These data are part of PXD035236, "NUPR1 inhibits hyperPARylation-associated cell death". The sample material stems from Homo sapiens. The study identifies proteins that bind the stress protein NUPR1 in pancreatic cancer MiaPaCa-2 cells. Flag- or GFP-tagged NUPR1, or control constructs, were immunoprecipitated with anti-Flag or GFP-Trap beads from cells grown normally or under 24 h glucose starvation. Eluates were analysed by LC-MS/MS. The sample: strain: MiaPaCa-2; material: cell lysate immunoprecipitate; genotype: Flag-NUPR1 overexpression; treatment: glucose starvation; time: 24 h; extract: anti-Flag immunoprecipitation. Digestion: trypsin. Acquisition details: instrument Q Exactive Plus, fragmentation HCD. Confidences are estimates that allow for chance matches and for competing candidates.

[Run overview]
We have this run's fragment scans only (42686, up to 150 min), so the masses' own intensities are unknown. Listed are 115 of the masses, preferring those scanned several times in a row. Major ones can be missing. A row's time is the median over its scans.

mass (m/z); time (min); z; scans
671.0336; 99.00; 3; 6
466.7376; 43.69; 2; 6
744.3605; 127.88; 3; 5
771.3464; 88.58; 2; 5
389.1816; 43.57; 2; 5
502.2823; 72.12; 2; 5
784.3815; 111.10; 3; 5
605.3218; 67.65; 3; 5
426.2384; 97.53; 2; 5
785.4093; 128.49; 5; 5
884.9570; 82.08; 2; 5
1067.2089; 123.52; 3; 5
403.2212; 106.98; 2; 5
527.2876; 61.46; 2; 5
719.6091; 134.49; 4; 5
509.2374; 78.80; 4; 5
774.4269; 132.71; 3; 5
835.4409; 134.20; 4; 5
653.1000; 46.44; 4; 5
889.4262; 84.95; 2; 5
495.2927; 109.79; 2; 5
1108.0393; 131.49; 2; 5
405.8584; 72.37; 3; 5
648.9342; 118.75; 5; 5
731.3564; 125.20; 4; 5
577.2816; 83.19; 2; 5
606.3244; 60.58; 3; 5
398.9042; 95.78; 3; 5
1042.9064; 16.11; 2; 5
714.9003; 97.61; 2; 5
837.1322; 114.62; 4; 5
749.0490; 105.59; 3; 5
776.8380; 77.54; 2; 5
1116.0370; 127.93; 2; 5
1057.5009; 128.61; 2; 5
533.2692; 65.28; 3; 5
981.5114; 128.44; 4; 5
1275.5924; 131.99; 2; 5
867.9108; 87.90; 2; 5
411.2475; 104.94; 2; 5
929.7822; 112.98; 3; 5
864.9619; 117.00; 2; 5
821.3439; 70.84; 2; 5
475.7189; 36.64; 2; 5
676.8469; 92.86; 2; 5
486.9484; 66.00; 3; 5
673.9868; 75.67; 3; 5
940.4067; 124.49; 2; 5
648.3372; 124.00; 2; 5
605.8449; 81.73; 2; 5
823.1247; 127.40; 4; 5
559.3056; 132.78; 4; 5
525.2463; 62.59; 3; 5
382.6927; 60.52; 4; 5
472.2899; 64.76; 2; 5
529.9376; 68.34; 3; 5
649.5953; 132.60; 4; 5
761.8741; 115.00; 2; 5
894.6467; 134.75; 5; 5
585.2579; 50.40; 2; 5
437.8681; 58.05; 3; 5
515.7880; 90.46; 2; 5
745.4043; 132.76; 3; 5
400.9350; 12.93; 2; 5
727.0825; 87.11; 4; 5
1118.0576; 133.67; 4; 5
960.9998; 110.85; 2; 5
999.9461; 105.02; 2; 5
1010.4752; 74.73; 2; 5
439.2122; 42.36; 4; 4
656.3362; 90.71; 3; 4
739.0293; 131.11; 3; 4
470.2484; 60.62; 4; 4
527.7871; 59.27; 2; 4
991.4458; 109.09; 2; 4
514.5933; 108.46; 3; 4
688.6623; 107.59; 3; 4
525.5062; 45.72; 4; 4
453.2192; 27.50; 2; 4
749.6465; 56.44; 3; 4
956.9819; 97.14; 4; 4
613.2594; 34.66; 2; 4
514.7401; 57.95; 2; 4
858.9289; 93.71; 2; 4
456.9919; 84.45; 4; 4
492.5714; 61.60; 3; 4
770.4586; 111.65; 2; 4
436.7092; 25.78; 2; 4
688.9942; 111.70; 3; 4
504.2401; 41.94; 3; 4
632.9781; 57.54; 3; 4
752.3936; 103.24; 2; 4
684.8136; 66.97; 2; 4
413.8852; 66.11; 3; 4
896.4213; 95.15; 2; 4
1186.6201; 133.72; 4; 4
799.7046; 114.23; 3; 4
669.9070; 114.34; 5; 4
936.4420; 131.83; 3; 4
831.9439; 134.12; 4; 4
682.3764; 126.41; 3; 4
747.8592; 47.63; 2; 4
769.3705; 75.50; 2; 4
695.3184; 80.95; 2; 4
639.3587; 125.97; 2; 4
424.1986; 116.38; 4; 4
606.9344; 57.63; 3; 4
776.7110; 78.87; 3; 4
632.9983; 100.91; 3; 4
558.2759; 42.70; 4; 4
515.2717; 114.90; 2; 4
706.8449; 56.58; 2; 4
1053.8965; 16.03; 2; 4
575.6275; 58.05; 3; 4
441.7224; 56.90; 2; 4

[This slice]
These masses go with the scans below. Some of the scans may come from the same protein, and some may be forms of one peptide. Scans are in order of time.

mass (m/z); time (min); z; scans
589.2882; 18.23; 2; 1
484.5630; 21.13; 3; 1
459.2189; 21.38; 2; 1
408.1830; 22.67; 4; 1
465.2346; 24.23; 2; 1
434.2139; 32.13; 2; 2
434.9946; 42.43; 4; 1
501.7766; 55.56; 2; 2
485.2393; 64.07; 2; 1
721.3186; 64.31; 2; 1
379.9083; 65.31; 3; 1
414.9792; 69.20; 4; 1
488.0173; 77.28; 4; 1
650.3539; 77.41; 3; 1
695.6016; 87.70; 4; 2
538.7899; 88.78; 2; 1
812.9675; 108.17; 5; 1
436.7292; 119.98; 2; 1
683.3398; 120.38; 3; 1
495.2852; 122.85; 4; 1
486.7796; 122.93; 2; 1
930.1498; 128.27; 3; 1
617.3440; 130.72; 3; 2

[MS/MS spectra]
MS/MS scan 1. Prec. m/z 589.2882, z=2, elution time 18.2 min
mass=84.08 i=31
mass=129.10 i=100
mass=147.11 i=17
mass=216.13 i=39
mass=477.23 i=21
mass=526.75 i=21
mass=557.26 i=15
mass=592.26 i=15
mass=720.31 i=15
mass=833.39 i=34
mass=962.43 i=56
Ion assignments: 129.10 -> y1-H2O; 962.43 -> y8; 216.13 -> b2; 833.39 -> y7; 84.08 -> imm K-NH3; 477.23 -> y4; 147.11 -> y1; 592.26 -> y5; 720.31 -> y6
ID: SKELQDSQDK (confidence 99%)
Source protein: Citron Rho-interacting kinase (CIT, O14578)

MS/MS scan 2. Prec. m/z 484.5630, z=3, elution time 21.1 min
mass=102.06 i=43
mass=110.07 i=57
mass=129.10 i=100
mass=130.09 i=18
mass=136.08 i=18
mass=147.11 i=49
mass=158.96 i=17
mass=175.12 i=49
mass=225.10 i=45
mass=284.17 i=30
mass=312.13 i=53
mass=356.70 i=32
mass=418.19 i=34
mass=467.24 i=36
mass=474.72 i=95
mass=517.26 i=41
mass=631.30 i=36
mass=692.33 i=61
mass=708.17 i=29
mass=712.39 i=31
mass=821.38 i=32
Ion assignments: 129.10 -> y1-H2O; 692.33 -> y6; 110.07 -> imm H; 147.11 -> y1; 102.06 -> imm E; 517.26 -> b5; 631.30 -> b6; 418.19 -> b4; 821.38 -> y7; 284.17 -> y2; 136.08 -> imm Y; 130.09 -> y1-NH3
ID: KN(+0.98)SSVNEGSTYHK (confidence 90%); else KNSSVN(+0.98)EGSTYHK (confidence 5%)
Source protein: Protein phosphatase 1 regulatory subunit 12A (PPP1R12A, O14974)

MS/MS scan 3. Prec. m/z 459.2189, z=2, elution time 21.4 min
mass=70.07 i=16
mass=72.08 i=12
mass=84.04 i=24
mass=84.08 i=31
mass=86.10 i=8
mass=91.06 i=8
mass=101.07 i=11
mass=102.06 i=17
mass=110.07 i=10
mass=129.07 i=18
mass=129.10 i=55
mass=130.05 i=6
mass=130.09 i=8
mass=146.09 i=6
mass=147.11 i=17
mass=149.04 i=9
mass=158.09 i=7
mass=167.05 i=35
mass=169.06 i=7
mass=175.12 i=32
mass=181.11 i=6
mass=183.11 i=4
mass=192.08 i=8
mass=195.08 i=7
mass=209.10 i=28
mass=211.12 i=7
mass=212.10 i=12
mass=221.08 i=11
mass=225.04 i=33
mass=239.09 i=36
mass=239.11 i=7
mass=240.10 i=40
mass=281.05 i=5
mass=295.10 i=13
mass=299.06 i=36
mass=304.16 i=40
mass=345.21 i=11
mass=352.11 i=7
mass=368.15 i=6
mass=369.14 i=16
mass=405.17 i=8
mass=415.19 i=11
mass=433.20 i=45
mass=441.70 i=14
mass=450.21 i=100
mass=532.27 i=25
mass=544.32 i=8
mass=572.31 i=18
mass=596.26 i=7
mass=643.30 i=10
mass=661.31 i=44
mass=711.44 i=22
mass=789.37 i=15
Ion assignments: 450.21 -> precursor-H2O^2; 433.20 -> y3; 661.31 -> y5; 304.16 -> y2; 240.10 -> b2-NH3; 175.12 -> y1; 532.27 -> y4; 84.04 -> imm E-H2O; 102.06 -> imm E; 369.14 -> b3-NH3; 789.37 -> y6; 72.08 -> imm V; 101.07 -> a1; 415.19 -> y3-H2O; 643.30 -> y5-H2O; 596.26 -> b5-H2O; 239.11 -> b2-H2O; 158.09 -> y1-NH3; 368.15 -> b3-H2O
ID: QQEVEER (confidence 99%)
Source protein: Probable ATP-dependent RNA helicase DDX23 (DDX23, Q9BUQ8)

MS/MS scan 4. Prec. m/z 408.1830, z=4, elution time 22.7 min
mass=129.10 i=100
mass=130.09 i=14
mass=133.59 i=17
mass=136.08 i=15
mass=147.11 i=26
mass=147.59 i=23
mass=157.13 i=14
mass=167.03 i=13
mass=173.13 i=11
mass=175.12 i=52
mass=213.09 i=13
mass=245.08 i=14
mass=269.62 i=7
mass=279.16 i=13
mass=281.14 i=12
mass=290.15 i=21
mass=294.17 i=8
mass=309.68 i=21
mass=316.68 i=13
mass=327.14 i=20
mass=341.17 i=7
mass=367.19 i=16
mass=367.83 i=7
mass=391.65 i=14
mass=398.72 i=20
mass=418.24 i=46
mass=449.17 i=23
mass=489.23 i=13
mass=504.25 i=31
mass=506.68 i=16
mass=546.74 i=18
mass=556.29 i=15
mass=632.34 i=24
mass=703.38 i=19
Ion assignments: 175.12 -> y1; 418.24 -> y3; 147.59 -> b2^2; 449.17 -> b7^2; 309.68 -> y5^2; 290.15 -> y2; 327.14 -> b5^2; 546.74 -> y9^2; 506.68 -> b8^2; 367.19 -> y6^2; 391.65 -> b6^2; 245.08 -> internal DE; 489.23 -> y8^2; 294.17 -> b2; 269.62 -> b4^2
ID: RHDEDEDDSLKDR (confidence 99%)
Source protein: Protein furry homolog-like (FRYL, O94915)

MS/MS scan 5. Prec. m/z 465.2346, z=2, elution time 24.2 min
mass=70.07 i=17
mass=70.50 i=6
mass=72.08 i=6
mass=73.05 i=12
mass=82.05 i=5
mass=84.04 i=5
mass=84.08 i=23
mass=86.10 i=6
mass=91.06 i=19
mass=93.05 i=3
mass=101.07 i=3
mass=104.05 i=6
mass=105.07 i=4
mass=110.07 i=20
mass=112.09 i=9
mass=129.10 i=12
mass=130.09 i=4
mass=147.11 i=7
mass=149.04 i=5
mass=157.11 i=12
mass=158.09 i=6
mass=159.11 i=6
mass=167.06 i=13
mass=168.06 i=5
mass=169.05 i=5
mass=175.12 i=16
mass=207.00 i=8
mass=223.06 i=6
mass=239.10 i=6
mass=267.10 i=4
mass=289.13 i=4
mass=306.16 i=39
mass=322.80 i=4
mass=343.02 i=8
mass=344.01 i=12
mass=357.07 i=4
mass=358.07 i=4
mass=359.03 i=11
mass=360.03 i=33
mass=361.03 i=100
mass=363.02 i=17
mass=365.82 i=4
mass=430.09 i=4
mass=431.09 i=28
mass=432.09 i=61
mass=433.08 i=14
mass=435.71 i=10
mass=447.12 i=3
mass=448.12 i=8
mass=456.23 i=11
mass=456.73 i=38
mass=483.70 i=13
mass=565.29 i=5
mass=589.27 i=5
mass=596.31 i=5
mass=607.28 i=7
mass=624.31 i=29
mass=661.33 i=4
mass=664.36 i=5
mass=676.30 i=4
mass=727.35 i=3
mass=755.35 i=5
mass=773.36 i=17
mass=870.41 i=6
Ion assignments: 306.16 -> y2; 456.73 -> precursor-NH3^2; 624.31 -> b6; 70.07 -> imm P; 773.36 -> y7; 175.12 -> y1; 157.11 -> y1-H2O; 456.23 -> precursor-H2O^2; 112.09 -> imm R-NH3; 607.28 -> b6-NH3; 158.09 -> y1-NH3; 104.05 -> imm M; 596.31 -> a6; 755.35 -> b7; 589.27 -> y5; 84.04 -> imm E-H2O; 289.13 -> y2-NH3; 676.30 -> y6; 727.35 -> a7
ID: RPSPGEMR (confidence 99%)
Source protein: Phostensin (PPP1R18, Q6NYC8)

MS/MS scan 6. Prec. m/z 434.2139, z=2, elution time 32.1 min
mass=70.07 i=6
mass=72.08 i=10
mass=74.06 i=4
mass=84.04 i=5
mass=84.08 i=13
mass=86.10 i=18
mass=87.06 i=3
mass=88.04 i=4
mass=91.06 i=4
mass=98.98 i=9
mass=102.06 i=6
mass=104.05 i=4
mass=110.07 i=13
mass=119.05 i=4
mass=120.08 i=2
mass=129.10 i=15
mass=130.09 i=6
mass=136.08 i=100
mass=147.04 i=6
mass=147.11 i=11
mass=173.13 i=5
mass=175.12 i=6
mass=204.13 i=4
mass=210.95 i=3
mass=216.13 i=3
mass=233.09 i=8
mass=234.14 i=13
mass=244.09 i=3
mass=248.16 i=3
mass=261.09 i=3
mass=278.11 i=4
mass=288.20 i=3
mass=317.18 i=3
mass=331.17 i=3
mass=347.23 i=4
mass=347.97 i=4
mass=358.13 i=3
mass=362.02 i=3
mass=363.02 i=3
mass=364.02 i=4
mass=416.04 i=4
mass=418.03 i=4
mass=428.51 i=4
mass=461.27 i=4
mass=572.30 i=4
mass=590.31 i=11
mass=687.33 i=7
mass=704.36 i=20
Ion assignments: 136.08 -> imm Y; 704.36 -> y6; 86.10 -> imm L/I; 129.10 -> y1-H2O; 84.08 -> imm K-NH3; 234.14 -> y2; 590.31 -> y5; 147.11 -> y1; 687.33 -> y6-NH3; 130.09 -> y1-NH3; 102.06 -> imm E; 84.04 -> imm E-H2O; 347.23 -> y3; 461.27 -> y4; 572.30 -> y5-H2O; 278.11 -> b2; 261.09 -> b2-NH3; 244.09 -> internal NE; 216.13 -> y2-H2O; 358.13 -> internal NEN; 87.06 -> imm N
ID: YNENLSK (confidence 99%)
Source protein: Citron Rho-interacting kinase (CIT, O14578)

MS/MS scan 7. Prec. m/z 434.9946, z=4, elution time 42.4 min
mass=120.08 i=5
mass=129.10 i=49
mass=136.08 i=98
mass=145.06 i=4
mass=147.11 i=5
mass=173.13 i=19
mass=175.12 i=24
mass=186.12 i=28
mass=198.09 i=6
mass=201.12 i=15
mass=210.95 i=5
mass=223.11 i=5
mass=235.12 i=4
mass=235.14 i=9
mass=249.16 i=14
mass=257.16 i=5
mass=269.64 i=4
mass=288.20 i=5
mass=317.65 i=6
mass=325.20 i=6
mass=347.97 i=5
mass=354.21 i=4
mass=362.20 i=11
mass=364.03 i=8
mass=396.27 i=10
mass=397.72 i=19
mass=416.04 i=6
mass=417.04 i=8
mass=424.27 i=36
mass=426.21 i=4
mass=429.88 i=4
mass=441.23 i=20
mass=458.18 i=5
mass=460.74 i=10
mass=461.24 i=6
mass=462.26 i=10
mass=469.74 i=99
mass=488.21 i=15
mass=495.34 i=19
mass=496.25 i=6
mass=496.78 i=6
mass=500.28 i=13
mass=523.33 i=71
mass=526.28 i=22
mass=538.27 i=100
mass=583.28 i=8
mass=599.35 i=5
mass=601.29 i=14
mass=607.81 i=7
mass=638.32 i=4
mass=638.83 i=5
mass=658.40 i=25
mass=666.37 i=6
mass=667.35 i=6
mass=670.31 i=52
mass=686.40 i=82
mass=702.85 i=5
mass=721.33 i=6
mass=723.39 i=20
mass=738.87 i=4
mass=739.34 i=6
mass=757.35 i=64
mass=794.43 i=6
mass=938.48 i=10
Ion assignments: 538.27 -> y4; 469.74 -> y9^2; 136.08 -> imm Y; 686.40 -> b6; 523.33 -> b5; 424.27 -> b4; 186.12 -> internal GK; 658.40 -> a6; 175.12 -> y1; 526.28 -> y10^2; 441.23 -> y8^2; 723.39 -> y6; 495.34 -> a5; 397.72 -> y7^2; 362.20 -> y6^2; 396.27 -> a4; 938.48 -> y9; 460.74 -> y9-H2O^2; 607.81 -> y11^2; 794.43 -> y7; 325.20 -> b3; 666.37 -> y5; 257.16 -> internal AGK; 269.64 -> y4^2; 235.12 -> internal PH; 145.06 -> internal GS; 354.21 -> internal AGKP
ID: RPAVVYIGSAGKPHER (confidence 99%)
Source protein: Probable ATP-dependent RNA helicase DDX23 (DDX23, Q9BUQ8)

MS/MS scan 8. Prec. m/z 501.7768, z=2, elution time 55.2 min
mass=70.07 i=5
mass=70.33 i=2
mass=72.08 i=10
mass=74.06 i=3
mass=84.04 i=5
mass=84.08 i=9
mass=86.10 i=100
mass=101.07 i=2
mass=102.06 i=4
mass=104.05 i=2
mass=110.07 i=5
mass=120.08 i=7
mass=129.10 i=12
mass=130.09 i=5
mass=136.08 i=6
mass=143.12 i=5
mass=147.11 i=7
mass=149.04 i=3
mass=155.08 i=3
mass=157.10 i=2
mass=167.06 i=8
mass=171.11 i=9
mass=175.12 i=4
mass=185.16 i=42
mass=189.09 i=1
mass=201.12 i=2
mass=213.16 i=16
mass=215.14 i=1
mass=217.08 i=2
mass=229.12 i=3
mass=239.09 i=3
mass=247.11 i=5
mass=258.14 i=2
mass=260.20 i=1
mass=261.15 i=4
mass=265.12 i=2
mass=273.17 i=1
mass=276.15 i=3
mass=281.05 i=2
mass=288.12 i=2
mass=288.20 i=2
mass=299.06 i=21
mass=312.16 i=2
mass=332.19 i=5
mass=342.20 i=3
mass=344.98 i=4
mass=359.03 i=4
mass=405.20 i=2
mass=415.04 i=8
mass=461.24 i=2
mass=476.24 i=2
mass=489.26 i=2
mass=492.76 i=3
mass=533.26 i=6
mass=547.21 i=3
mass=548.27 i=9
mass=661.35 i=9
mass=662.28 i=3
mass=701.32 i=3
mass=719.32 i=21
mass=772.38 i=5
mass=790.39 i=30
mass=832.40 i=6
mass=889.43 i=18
Ion assignments: 86.10 -> imm L/I; 185.16 -> a2; 790.39 -> y7; 213.16 -> b2; 129.10 -> y1-H2O; 72.08 -> imm V; 661.35 -> y6; 84.08 -> imm K-NH3; 548.27 -> y5; 147.11 -> y1; 772.38 -> y7-H2O; 84.04 -> imm E-H2O; 130.09 -> y1-NH3; 332.19 -> y3; 102.06 -> imm E; 261.15 -> y2; 342.20 -> b3; 229.12 -> internal VE; 288.12 -> internal SEA; 217.08 -> internal SE; 201.12 -> internal LS; 461.24 -> y4; 189.09 -> internal SE-CO
ID: IVELSEANK (confidence 99%)
Source protein: Citron Rho-interacting kinase (CIT, O14578)
Likely also present: LGLGEGAEEK, charge 2, m/z 501.76; its peaks: 171.11 -> b2; 276.15 -> y2; 405.20 -> y3; 476.24 -> y4; 719.32 -> y7; 832.40 -> y8

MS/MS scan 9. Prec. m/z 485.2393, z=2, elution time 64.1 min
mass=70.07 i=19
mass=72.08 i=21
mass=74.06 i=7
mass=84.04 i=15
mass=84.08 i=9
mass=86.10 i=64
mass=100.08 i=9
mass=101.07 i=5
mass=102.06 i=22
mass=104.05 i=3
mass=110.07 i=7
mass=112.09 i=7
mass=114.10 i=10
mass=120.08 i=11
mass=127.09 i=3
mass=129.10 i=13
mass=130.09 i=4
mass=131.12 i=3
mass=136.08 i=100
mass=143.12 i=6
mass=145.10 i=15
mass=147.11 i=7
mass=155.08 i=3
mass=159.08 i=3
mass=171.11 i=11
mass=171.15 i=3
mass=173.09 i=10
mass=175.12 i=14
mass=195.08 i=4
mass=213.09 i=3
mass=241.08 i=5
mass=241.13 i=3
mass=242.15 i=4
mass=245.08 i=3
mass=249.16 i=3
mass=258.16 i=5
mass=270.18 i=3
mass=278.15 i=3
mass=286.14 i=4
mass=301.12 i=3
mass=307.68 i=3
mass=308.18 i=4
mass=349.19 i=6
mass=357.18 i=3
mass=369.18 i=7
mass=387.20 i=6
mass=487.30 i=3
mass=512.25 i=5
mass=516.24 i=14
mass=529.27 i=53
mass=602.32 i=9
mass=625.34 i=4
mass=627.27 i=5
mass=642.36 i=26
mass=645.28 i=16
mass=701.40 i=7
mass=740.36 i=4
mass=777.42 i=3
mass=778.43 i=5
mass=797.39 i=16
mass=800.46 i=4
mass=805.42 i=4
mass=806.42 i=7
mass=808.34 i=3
Ion assignments: 136.08 -> imm Y; 86.10 -> imm L/I; 797.39 -> y7; 145.10 -> a2; 129.10 -> y1-H2O; 173.09 -> b2; 84.08 -> imm K-NH3; 74.06 -> imm T; 147.11 -> y1; 349.19 -> y3; 512.25 -> y4; 130.09 -> y1-NH3; 625.34 -> y5; 286.14 -> internal GDI; 740.36 -> y6; 104.05 -> imm M; 278.15 -> y2; 155.08 -> b2-H2O
ID: ATGDIYAMK (confidence 99%)
Source protein: Citron Rho-interacting kinase (CIT, O14578)

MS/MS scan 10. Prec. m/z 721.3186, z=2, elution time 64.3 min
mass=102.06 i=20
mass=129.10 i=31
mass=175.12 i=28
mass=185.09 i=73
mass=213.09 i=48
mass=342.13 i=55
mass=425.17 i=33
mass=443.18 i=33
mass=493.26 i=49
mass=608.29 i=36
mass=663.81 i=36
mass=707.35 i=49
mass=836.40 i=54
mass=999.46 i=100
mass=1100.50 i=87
Ion assignments: 999.46 -> y9; 1100.50 -> y10; 185.09 -> a2; 342.13 -> b3; 836.40 -> y8; 493.26 -> y5; 707.35 -> y7; 213.09 -> b2; 608.29 -> y6; 663.81 -> y12^2; 443.18 -> b4; 425.17 -> b4-H2O; 129.10 -> y1-H2O; 102.06 -> imm E
ID: DPETYEVDSGTTK (confidence 99%)
Source protein: DNA-directed RNA polymerase I subunit RPA43 (POLR1F, Q3B726)

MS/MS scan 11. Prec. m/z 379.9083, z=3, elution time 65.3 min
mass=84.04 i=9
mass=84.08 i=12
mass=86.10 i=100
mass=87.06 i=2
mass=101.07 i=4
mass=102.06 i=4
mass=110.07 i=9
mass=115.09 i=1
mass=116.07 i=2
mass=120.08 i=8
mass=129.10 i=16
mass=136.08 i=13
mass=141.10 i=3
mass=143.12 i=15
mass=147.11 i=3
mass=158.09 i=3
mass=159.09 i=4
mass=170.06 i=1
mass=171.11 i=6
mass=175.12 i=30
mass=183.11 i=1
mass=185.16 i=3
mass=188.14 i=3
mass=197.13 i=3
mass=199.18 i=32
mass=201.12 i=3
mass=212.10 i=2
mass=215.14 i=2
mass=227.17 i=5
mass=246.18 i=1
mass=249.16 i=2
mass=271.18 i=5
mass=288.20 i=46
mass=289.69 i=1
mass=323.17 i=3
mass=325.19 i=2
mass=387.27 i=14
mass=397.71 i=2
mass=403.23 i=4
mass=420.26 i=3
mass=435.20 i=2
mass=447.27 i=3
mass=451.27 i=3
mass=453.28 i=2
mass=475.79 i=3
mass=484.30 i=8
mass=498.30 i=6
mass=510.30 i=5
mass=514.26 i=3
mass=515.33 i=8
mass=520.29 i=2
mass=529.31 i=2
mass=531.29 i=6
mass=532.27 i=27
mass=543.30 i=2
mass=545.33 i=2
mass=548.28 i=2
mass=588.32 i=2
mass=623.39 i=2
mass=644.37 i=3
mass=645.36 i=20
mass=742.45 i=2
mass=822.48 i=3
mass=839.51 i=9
Ion assignments: 86.10 -> imm L/I; 288.20 -> y2; 175.12 -> y1; 143.12 -> a2; 387.27 -> y3; 84.08 -> imm K-NH3; 839.51 -> y7; 84.04 -> imm Q-NH3; 515.33 -> y4; 484.30 -> y8^2; 171.11 -> b2; 498.30 -> y4-NH3; 510.30 -> b5; 271.18 -> y2-NH3; 101.07 -> imm Q; 420.26 -> y7^2; 475.79 -> y8-NH3^2; 158.09 -> y1-NH3; 141.10 -> b3-H2O^2; 822.48 -> y7-NH3; 453.28 -> internal KPNL; 87.06 -> imm N; 212.10 -> internal PN; 325.19 -> internal PNL; 623.39 -> b6; 742.45 -> y6
ID: AVKPNLQVLR (confidence 99%)
Source protein: DNA topoisomerase 3-alpha (TOP3A, Q13472)

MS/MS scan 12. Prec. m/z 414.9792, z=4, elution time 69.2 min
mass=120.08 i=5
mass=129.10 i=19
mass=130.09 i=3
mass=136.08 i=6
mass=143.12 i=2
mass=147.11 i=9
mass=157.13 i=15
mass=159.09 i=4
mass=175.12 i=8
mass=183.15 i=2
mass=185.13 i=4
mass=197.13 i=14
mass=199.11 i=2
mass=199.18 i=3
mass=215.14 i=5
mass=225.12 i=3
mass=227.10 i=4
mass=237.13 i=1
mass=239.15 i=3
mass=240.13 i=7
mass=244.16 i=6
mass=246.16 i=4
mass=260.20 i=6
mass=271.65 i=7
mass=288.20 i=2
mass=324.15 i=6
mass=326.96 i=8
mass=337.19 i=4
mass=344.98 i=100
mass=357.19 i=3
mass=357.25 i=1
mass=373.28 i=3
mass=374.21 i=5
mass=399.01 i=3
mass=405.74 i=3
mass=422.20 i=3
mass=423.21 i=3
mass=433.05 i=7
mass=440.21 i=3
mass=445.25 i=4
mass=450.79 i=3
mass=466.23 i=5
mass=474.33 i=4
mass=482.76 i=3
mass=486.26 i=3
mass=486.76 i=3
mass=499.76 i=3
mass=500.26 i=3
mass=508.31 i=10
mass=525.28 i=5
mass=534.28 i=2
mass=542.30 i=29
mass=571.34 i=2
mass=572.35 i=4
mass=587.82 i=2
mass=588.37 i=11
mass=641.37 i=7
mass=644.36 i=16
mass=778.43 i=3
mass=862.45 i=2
Ion assignments: 542.30 -> y5; 175.12 -> y1; 641.37 -> y6; 240.13 -> b2-NH3; 271.65 -> y5^2; 120.08 -> b2-H2O^2; 374.21 -> y3; 525.28 -> y5-NH3; 466.23 -> b4-NH3; 337.19 -> b3-NH3; 159.09 -> imm W; 246.16 -> y2; 445.25 -> y4; 239.15 -> b2-H2O; 357.19 -> y3-NH3; 500.26 -> b8-NH3^2; 423.21 -> internal WHV; 482.76 -> y8^2; 499.76 -> b8-H2O^2; 778.43 -> y7; 862.45 -> b7-NH3; 534.28 -> internal PLWH; 587.82 -> y10^2
ID: QKPEPLWHVPAQAR (confidence 99%)
Source protein: Signal-induced proliferation-associated 1-like protein 3 (SIPA1L3, O60292)

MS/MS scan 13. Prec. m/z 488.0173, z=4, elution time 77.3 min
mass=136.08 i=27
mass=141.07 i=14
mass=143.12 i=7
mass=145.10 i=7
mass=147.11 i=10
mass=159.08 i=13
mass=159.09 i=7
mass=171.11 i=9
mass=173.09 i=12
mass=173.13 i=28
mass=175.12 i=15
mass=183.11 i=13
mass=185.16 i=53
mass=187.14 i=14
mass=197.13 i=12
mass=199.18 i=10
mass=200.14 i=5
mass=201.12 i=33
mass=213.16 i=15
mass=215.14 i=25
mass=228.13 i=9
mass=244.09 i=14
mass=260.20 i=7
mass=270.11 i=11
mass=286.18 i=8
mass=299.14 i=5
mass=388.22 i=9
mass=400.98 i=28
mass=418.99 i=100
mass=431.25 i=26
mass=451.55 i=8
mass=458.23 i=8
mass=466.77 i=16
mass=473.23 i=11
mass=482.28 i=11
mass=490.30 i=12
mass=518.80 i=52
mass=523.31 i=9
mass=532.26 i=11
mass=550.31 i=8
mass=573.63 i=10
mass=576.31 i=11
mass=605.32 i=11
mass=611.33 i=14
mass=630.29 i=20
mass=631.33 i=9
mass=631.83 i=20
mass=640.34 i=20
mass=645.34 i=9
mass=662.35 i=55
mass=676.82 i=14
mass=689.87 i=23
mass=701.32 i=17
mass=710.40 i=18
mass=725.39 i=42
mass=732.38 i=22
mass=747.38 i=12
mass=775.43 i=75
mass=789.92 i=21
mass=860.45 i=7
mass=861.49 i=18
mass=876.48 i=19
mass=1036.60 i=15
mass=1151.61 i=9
Ion assignments: 185.16 -> a2; 518.80 -> y9^2; 725.39 -> y13^2; 689.87 -> y12^2; 789.92 -> y14^2; 631.83 -> y11-NH3^2; 640.34 -> y11^2; 710.40 -> y6; 175.12 -> y1; 1036.60 -> y9; 213.16 -> b2; 611.33 -> y5; 576.31 -> y10^2; 482.28 -> y4; 631.33 -> y11-H2O^2; 1151.61 -> y10; 860.45 -> y16-NH3^2
ID: VLGTEAVQDPTKVEAHVR (confidence 99%)
Source protein: U4/U6 small nuclear ribonucleoprotein Prp3 (PRPF3, O43395)

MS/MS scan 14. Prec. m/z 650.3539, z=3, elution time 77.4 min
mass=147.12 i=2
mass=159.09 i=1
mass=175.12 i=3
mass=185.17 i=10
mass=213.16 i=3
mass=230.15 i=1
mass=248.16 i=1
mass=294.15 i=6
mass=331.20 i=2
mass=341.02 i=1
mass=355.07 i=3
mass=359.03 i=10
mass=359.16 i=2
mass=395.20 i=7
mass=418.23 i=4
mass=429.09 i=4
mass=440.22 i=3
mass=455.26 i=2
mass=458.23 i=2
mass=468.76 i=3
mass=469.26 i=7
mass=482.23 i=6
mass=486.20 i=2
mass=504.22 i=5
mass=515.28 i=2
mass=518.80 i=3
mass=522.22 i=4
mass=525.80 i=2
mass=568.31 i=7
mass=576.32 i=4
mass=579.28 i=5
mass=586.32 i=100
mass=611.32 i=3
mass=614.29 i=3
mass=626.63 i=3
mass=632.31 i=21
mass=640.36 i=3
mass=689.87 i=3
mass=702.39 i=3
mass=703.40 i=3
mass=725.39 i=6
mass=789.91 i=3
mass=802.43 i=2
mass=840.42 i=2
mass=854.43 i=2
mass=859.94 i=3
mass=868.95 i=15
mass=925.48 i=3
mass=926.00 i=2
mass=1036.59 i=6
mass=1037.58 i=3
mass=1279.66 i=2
The same neutral mass as scan 13, in a different charge state and at about the same time. Recurring here: that scan's y1, y5, y9, y9^2, y10^2, y12^2, y13^2 and y14^2.
Ion assignments: 868.95 -> y16^2; 185.17 -> a2; 1036.59 -> y9; 725.39 -> y13^2; 576.32 -> y10^2; 213.16 -> b2; 689.87 -> y12^2; 859.94 -> y16-H2O^2; 440.22 -> internal VQDP; 789.91 -> y14^2; 518.80 -> y9^2; 611.32 -> y5; 175.12 -> y1; 925.48 -> y17^2; 1279.66 -> y11; 840.42 -> y15^2
ID: VLGTEAVQDPTKVEAHVR (confidence 99%)
Source protein: U4/U6 small nuclear ribonucleoprotein Prp3 (PRPF3, O43395)

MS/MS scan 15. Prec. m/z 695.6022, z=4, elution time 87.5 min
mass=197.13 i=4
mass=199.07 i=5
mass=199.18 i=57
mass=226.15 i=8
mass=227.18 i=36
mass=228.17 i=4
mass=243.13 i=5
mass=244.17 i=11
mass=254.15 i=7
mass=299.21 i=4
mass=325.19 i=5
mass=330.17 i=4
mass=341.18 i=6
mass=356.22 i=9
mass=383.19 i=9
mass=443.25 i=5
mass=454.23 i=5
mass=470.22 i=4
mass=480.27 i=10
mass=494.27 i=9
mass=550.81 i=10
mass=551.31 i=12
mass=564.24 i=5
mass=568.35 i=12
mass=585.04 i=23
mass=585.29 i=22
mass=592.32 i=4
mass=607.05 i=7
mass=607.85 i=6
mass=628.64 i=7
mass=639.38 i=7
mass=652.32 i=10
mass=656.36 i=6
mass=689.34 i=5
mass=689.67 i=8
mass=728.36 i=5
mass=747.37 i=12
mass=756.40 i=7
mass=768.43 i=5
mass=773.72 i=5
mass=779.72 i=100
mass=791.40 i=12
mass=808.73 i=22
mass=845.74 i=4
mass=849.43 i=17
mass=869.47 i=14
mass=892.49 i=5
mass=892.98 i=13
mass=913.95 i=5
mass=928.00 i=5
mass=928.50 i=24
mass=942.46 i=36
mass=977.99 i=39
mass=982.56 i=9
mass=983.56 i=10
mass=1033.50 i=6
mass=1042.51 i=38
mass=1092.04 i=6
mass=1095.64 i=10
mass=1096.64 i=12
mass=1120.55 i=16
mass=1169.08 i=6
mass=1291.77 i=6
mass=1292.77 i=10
Ion assignments: 779.72 -> y23^3; 199.18 -> a2; 977.99 -> y19^2; 1042.51 -> y20^2; 227.18 -> b2; 942.46 -> y18^2; 808.73 -> y24^3; 849.43 -> y16^2; 1120.55 -> y22^2; 747.37 -> y22^3; 652.32 -> y19^3; 356.22 -> b3; 383.19 -> internal PGVE; 628.64 -> y18^3; 254.15 -> internal PGV; 756.40 -> y14^2; 1033.50 -> y20-H2O^2; 1092.04 -> y21^2; 656.36 -> y12^2; 341.18 -> internal SPGV; 1169.08 -> y23^2; 443.25 -> b4; 728.36 -> y21^3; 913.95 -> y17^2; 243.13 -> internal LE; 454.23 -> internal PGVEA; 330.17 -> internal LES; 592.32 -> y11^2
ID: LLESPGVEAGEGEAEKEEAGAQGRPLR (confidence 99%)
Source protein: Phostensin (PPP1R18, Q6NYC8)

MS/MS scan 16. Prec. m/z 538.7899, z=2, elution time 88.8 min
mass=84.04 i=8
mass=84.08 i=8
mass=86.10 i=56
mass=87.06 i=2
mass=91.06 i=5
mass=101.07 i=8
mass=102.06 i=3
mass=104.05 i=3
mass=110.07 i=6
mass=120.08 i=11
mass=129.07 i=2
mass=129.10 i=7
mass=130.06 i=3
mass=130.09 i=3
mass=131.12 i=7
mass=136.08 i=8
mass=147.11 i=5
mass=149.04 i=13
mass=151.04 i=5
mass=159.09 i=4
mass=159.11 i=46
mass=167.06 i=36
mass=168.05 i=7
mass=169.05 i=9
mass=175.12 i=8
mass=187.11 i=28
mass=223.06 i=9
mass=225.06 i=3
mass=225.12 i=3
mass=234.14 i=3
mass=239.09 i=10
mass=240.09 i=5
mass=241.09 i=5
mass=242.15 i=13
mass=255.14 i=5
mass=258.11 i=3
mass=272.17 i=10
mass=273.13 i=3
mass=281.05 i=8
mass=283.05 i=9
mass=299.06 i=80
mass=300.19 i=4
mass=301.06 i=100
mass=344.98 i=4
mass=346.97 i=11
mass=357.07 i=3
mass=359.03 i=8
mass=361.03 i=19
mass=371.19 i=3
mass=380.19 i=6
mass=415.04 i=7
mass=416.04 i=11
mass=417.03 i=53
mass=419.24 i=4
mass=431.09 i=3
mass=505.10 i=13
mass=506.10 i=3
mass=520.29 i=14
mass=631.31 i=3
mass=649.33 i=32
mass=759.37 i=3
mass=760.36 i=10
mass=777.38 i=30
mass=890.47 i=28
Ion assignments: 86.10 -> imm L/I; 159.11 -> a2; 649.33 -> y5; 777.38 -> y6; 890.47 -> y7; 187.11 -> b2; 520.29 -> y4; 120.08 -> imm F; 760.36 -> y6-NH3; 272.17 -> y2; 84.04 -> imm E-H2O; 175.12 -> y1; 101.07 -> imm Q; 380.19 -> y6-H2O^2; 255.14 -> y2-NH3; 419.24 -> y3; 300.19 -> b3; 371.19 -> internal LQE; 759.37 -> y6-H2O; 102.06 -> imm E; 631.31 -> y5-H2O
ID: SVLQETFPR (confidence 99%)
Source protein: Uncharacterized protein C1orf226 (C1orf226, A1L170)

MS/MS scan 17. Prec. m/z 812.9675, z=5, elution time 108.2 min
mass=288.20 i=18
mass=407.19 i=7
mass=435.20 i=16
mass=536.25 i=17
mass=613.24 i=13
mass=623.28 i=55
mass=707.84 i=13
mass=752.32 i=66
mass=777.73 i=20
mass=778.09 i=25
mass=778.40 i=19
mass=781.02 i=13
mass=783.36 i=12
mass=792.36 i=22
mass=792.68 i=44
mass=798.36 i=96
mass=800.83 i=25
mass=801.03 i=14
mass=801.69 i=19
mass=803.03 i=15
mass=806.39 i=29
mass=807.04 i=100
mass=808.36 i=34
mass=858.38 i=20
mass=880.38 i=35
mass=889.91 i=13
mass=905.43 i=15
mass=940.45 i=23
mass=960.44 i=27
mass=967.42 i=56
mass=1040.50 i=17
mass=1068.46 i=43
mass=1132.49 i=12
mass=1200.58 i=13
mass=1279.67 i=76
Ion assignments: 1279.67 -> b12; 752.32 -> y6; 967.42 -> y8; 623.28 -> y5; 1068.46 -> y9; 880.38 -> y7; 960.44 -> b29^3; 536.25 -> y4; 435.20 -> y3; 407.19 -> b4
ID: YTAAPHPLLSLDPHFSHDGTSSGDSSSGGLTSQESTMER as its M+1 isotope (confidence 90%)
Source protein: Signal-induced proliferation-associated 1-like protein 3 (SIPA1L3, O60292)

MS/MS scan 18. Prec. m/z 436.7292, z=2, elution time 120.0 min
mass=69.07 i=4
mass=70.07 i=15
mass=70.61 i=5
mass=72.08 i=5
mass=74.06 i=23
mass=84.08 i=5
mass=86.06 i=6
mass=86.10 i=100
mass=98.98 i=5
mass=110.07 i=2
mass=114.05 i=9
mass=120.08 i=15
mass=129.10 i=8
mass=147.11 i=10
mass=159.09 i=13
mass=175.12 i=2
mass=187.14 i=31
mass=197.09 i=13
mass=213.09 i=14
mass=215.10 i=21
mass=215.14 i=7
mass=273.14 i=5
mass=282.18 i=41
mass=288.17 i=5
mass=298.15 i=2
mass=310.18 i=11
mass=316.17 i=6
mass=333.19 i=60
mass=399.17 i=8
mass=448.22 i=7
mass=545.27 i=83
Ion assignments: 86.10 -> imm L/I; 545.27 -> y4; 333.19 -> y2; 187.14 -> internal TI-CO; 74.06 -> imm T; 215.10 -> b2; 70.07 -> imm P; 213.09 -> internal PD; 197.09 -> b2-H2O; 159.09 -> imm W; 310.18 -> b3-H2O; 147.11 -> y1; 114.05 -> b1; 399.17 -> internal PDW; 129.10 -> y1-H2O; 215.14 -> internal TI; 448.22 -> y3; 86.06 -> a1; 316.17 -> y2-NH3; 273.14 -> y4^2; 84.08 -> imm K-NH3
ID: (+42.01)-ATIPDWK (confidence 99%)
Source protein: Phostensin (PPP1R18, Q6NYC8)

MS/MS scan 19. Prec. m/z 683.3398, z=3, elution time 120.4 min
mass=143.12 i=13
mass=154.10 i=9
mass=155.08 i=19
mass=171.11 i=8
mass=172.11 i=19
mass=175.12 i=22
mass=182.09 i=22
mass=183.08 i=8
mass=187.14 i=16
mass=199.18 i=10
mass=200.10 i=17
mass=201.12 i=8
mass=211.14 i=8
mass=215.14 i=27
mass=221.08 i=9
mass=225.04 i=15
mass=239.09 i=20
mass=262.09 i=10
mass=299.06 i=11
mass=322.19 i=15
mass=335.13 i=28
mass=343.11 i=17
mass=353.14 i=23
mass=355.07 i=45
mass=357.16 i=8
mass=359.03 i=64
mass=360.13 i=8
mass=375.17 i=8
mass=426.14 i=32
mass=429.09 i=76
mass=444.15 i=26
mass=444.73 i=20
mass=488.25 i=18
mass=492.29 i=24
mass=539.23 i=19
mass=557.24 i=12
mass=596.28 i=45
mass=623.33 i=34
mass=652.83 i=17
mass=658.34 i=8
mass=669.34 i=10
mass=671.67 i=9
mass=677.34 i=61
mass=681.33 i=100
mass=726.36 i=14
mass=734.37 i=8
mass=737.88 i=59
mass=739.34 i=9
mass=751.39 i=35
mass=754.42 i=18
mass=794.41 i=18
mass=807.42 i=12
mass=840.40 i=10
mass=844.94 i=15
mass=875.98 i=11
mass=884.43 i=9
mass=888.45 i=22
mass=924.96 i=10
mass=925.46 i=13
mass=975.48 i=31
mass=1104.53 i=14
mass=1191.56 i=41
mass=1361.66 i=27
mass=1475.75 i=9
Ion assignments: 681.33 -> y12^2; 677.34 -> precursor-H2O^3; 737.88 -> y13^2; 596.28 -> y10^2; 1191.56 -> y10; 751.39 -> y6; 623.33 -> y5; 975.48 -> y8; 1361.66 -> y12; 215.14 -> internal TL; 444.15 -> b4-NH3; 492.29 -> y4; 182.09 -> b2-H2O; 175.12 -> y1; 888.45 -> y7; 444.73 -> y7^2; 172.11 -> a2; 488.25 -> y8^2; 794.41 -> y14^2; 343.11 -> b3-NH3; 652.83 -> y11^2; 200.10 -> b2; 187.14 -> internal TL-CO; 844.94 -> y15^2; 322.19 -> y2; 726.36 -> b7-H2O; 1104.53 -> y9; 143.12 -> internal LG-CO; 925.46 -> y16^2 13C; 557.24 -> b5-NH3; 924.96 -> y16^2; 669.34 -> b6-H2O; 262.09 -> internal C(+57.02)T; 734.37 -> y6-NH3; 360.13 -> b3; 201.12 -> internal IS; 357.16 -> internal C(+57.02)TL-H2O; 375.17 -> internal C(+57.02)TL; 183.08 -> b2-NH3; 171.11 -> internal LG
ID: QAC(+57.02)TLLGISESHQMGIFR (confidence 99%)
Source protein: Unconventional myosin-Va (MYO5A, Q9Y4I1)

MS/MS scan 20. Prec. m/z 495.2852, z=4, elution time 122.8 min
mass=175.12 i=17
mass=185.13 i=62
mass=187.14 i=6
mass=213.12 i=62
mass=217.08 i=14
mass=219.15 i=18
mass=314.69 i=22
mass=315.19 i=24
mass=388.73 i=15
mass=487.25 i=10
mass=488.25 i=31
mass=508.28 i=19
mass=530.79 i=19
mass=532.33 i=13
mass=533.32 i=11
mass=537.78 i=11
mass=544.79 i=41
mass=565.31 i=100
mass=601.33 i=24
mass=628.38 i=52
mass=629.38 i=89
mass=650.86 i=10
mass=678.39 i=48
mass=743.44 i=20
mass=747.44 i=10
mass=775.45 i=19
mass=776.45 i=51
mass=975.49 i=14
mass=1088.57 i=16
Ion assignments: 565.31 -> y5; 678.39 -> y6; 544.79 -> b9^2; 488.25 -> b8^2; 601.33 -> b10^2; 508.28 -> y4; 175.12 -> y1; 1088.57 -> b9; 975.49 -> b8; 650.86 -> b11^2
ID: KRYPTAEEILVLGGYLR (confidence 90%)
Source protein: Phostensin (PPP1R18, Q6NYC8)

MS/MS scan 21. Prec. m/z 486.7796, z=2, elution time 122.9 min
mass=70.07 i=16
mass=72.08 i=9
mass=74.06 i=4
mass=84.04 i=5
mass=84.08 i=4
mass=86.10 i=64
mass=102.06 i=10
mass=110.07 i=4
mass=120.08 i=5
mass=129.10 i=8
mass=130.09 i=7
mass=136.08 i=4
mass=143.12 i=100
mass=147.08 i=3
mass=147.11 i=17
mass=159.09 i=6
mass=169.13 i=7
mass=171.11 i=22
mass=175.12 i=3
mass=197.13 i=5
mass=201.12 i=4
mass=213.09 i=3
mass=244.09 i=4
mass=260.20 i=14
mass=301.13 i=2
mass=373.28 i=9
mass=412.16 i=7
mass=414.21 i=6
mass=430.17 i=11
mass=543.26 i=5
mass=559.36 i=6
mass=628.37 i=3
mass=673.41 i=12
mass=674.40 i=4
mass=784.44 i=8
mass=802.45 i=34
Ion assignments: 143.12 -> a2; 86.10 -> imm L/I; 802.45 -> y6; 171.11 -> b2; 147.11 -> y1; 260.20 -> y2; 673.41 -> y5; 430.17 -> internal ENW; 102.06 -> imm E; 373.28 -> y3; 784.44 -> y6-H2O; 129.10 -> y1-H2O; 412.16 -> internal ENW-H2O; 130.09 -> y1-NH3; 559.36 -> y4; 159.09 -> imm W; 414.21 -> internal NWL; 543.26 -> internal LENW; 84.04 -> imm E-H2O; 84.08 -> imm K-NH3; 244.09 -> internal EN; 301.13 -> internal NW
ID: GLENWLLK (confidence 99%)
Source protein: Nuclear receptor coactivator 4 (NCOA4, Q13772)

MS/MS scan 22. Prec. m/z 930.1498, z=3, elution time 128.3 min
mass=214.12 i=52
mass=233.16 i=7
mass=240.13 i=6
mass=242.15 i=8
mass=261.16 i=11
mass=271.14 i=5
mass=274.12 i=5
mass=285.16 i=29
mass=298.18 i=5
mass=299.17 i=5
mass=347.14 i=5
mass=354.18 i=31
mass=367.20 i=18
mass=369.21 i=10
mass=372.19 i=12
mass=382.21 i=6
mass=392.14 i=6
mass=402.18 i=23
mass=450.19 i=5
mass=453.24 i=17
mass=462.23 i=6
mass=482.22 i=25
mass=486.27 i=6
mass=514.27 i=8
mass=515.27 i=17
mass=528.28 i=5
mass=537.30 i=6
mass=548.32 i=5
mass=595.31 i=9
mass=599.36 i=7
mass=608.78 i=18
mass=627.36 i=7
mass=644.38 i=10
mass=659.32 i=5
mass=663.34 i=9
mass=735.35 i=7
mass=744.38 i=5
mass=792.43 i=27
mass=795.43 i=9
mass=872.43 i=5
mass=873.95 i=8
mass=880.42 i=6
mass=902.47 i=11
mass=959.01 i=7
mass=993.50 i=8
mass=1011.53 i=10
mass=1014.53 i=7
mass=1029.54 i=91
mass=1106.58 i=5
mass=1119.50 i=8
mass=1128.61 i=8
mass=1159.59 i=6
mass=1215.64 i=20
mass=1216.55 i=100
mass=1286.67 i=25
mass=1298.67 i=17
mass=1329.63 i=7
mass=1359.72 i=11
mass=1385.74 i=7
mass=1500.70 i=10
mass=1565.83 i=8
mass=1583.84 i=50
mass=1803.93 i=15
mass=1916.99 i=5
Ion assignments: 1029.54 -> y9; 214.12 -> b2; 1583.84 -> y15; 354.18 -> b4-H2O; 285.16 -> b3; 792.43 -> y15^2; 1286.67 -> y12; 482.22 -> y4; 402.18 -> internal C(+57.02)LQ; 1215.64 -> y11; 367.20 -> y3; 453.24 -> b5-H2O; 515.27 -> y9^2; 1803.93 -> y17; 372.19 -> b4; 902.47 -> y17^2; 1011.53 -> y9-H2O; 369.21 -> internal PTVA; 795.43 -> y7; 663.34 -> internal PHSIIN(+0.98); 595.31 -> y5; 1128.61 -> y10; 242.15 -> internal LQ; 1565.83 -> y15-H2O; 873.95 -> y16^2; 959.01 -> y18^2; 1014.53 -> y19-NH3^2; 1385.74 -> y13; 462.23 -> internal QIGY; 1159.59 -> y21^2; 274.12 -> internal C(+57.02)L; 744.38 -> b7; 347.14 -> internal SVC(+57.02); 872.43 -> b8; 299.17 -> internal QIG; 298.18 -> internal PTV; 548.32 -> internal PHSII; 1916.99 -> y18
ID: NVASVC(+57.02)LQIGYPTVASVPHSIIN(+0.98)GYK (confidence 99%)
Source protein: Large ribosomal subunit protein uL10 (RPLP0, P05388)

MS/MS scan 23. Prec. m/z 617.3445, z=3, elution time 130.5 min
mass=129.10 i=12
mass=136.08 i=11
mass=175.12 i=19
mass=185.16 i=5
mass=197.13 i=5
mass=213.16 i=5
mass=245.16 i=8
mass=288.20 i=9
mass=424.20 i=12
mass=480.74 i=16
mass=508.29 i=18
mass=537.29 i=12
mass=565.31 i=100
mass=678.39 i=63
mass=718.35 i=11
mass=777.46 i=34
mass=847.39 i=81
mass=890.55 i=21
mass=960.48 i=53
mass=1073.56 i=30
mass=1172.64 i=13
Compared with scan 20, the neutral mass is about 128.10 Da lighter. The peaks in common include that scan's y1, y4, y5 and y6. Shifted by that mass, divided by the ion's charge: that scan's b8 to 847.39 (b7 here), b8^2 to 424.20 (b7^2 here), b9 to 960.48 (b8 here), b9^2 to 480.74 (b8^2 here), b10^2 to 537.29 (b9^2 here).
Ion assignments: 565.31 -> y5; 847.39 -> b7; 678.39 -> y6; 960.48 -> b8; 777.46 -> y7; 1073.56 -> b9; 890.55 -> y8; 175.12 -> y1; 508.29 -> y4; 480.74 -> b8^2; 1172.64 -> b10; 537.29 -> b9^2; 424.20 -> b7^2; 718.35 -> b6; 136.08 -> imm Y; 288.20 -> y2; 213.16 -> internal LV; 185.16 -> internal LV-CO
ID: RYPTAEEILVLGGYLR (confidence 99%)
Source protein: Phostensin (PPP1R18, Q6NYC8)

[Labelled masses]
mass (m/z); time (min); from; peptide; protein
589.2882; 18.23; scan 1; SKELQDSQDK; CIT
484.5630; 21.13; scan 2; KN(+0.98)SSVNEGSTYHK (site uncertain); PPP1R12A
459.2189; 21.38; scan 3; QQEVEER; DDX23
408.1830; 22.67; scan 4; RHDEDEDDSLKDR; FRYL
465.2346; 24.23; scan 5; RPSPGEMR; PPP1R18
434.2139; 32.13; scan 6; YNENLSK; CIT
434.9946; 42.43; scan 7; RPAVVYIGSAGKPHER; DDX23
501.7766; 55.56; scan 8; IVELSEANK; CIT
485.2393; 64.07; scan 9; ATGDIYAMK; CIT
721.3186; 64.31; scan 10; DPETYEVDSGTTK; POLR1F
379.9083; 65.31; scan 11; AVKPNLQVLR; TOP3A
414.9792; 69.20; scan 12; QKPEPLWHVPAQAR; SIPA1L3
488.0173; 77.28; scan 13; VLGTEAVQDPTKVEAHVR; PRPF3
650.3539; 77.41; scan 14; VLGTEAVQDPTKVEAHVR; PRPF3
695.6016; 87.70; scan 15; LLESPGVEAGEGEAEKEEAGAQGRPLR; PPP1R18
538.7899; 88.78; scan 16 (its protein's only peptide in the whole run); SVLQETFPR; C1orf226 (rests on one peptide)
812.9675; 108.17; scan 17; YTAAPHPLLSLDPHFSHDGTSSGDSSSGGLTSQESTMER as its M+1 isotope; SIPA1L3
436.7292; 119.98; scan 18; (+42.01)-ATIPDWK; PPP1R18
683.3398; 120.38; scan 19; QAC(+57.02)TLLGISESHQMGIFR; MYO5A
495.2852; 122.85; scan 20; KRYPTAEEILVLGGYLR; PPP1R18
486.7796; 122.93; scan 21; GLENWLLK; NCOA4
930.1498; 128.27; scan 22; NVASVC(+57.02)LQIGYPTVASVPHSIIN(+0.98)GYK; RPLP0
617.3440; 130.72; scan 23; RYPTAEEILVLGGYLR; PPP1R18

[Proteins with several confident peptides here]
- Scans 1, 6, 8 and 9: 4 peptides of Citron Rho-interacting kinase (CIT, O14578). These scans cover residues 118-126, 455-464, 781-789 and 1715-1721 of its 2027 residues.
- Scans 3 and 7: 2 peptides of Probable ATP-dependent RNA helicase DDX23 (DDX23, Q9BUQ8). These scans cover residues 178-184 and 623-638 of its 820 residues.
- Scans 5, 15, 18, 20 and 23: 5 peptides of Phostensin (PPP1R18, Q6NYC8). These scans cover residues 2-8, 123-130, 365-391 and 504-520 of its 613 residues.
- Scans 12 and 17: 2 peptides of Signal-induced proliferation-associated 1-like protein 3 (SIPA1L3, O60292). These scans cover residues 1179-1231 of its 1781 residues.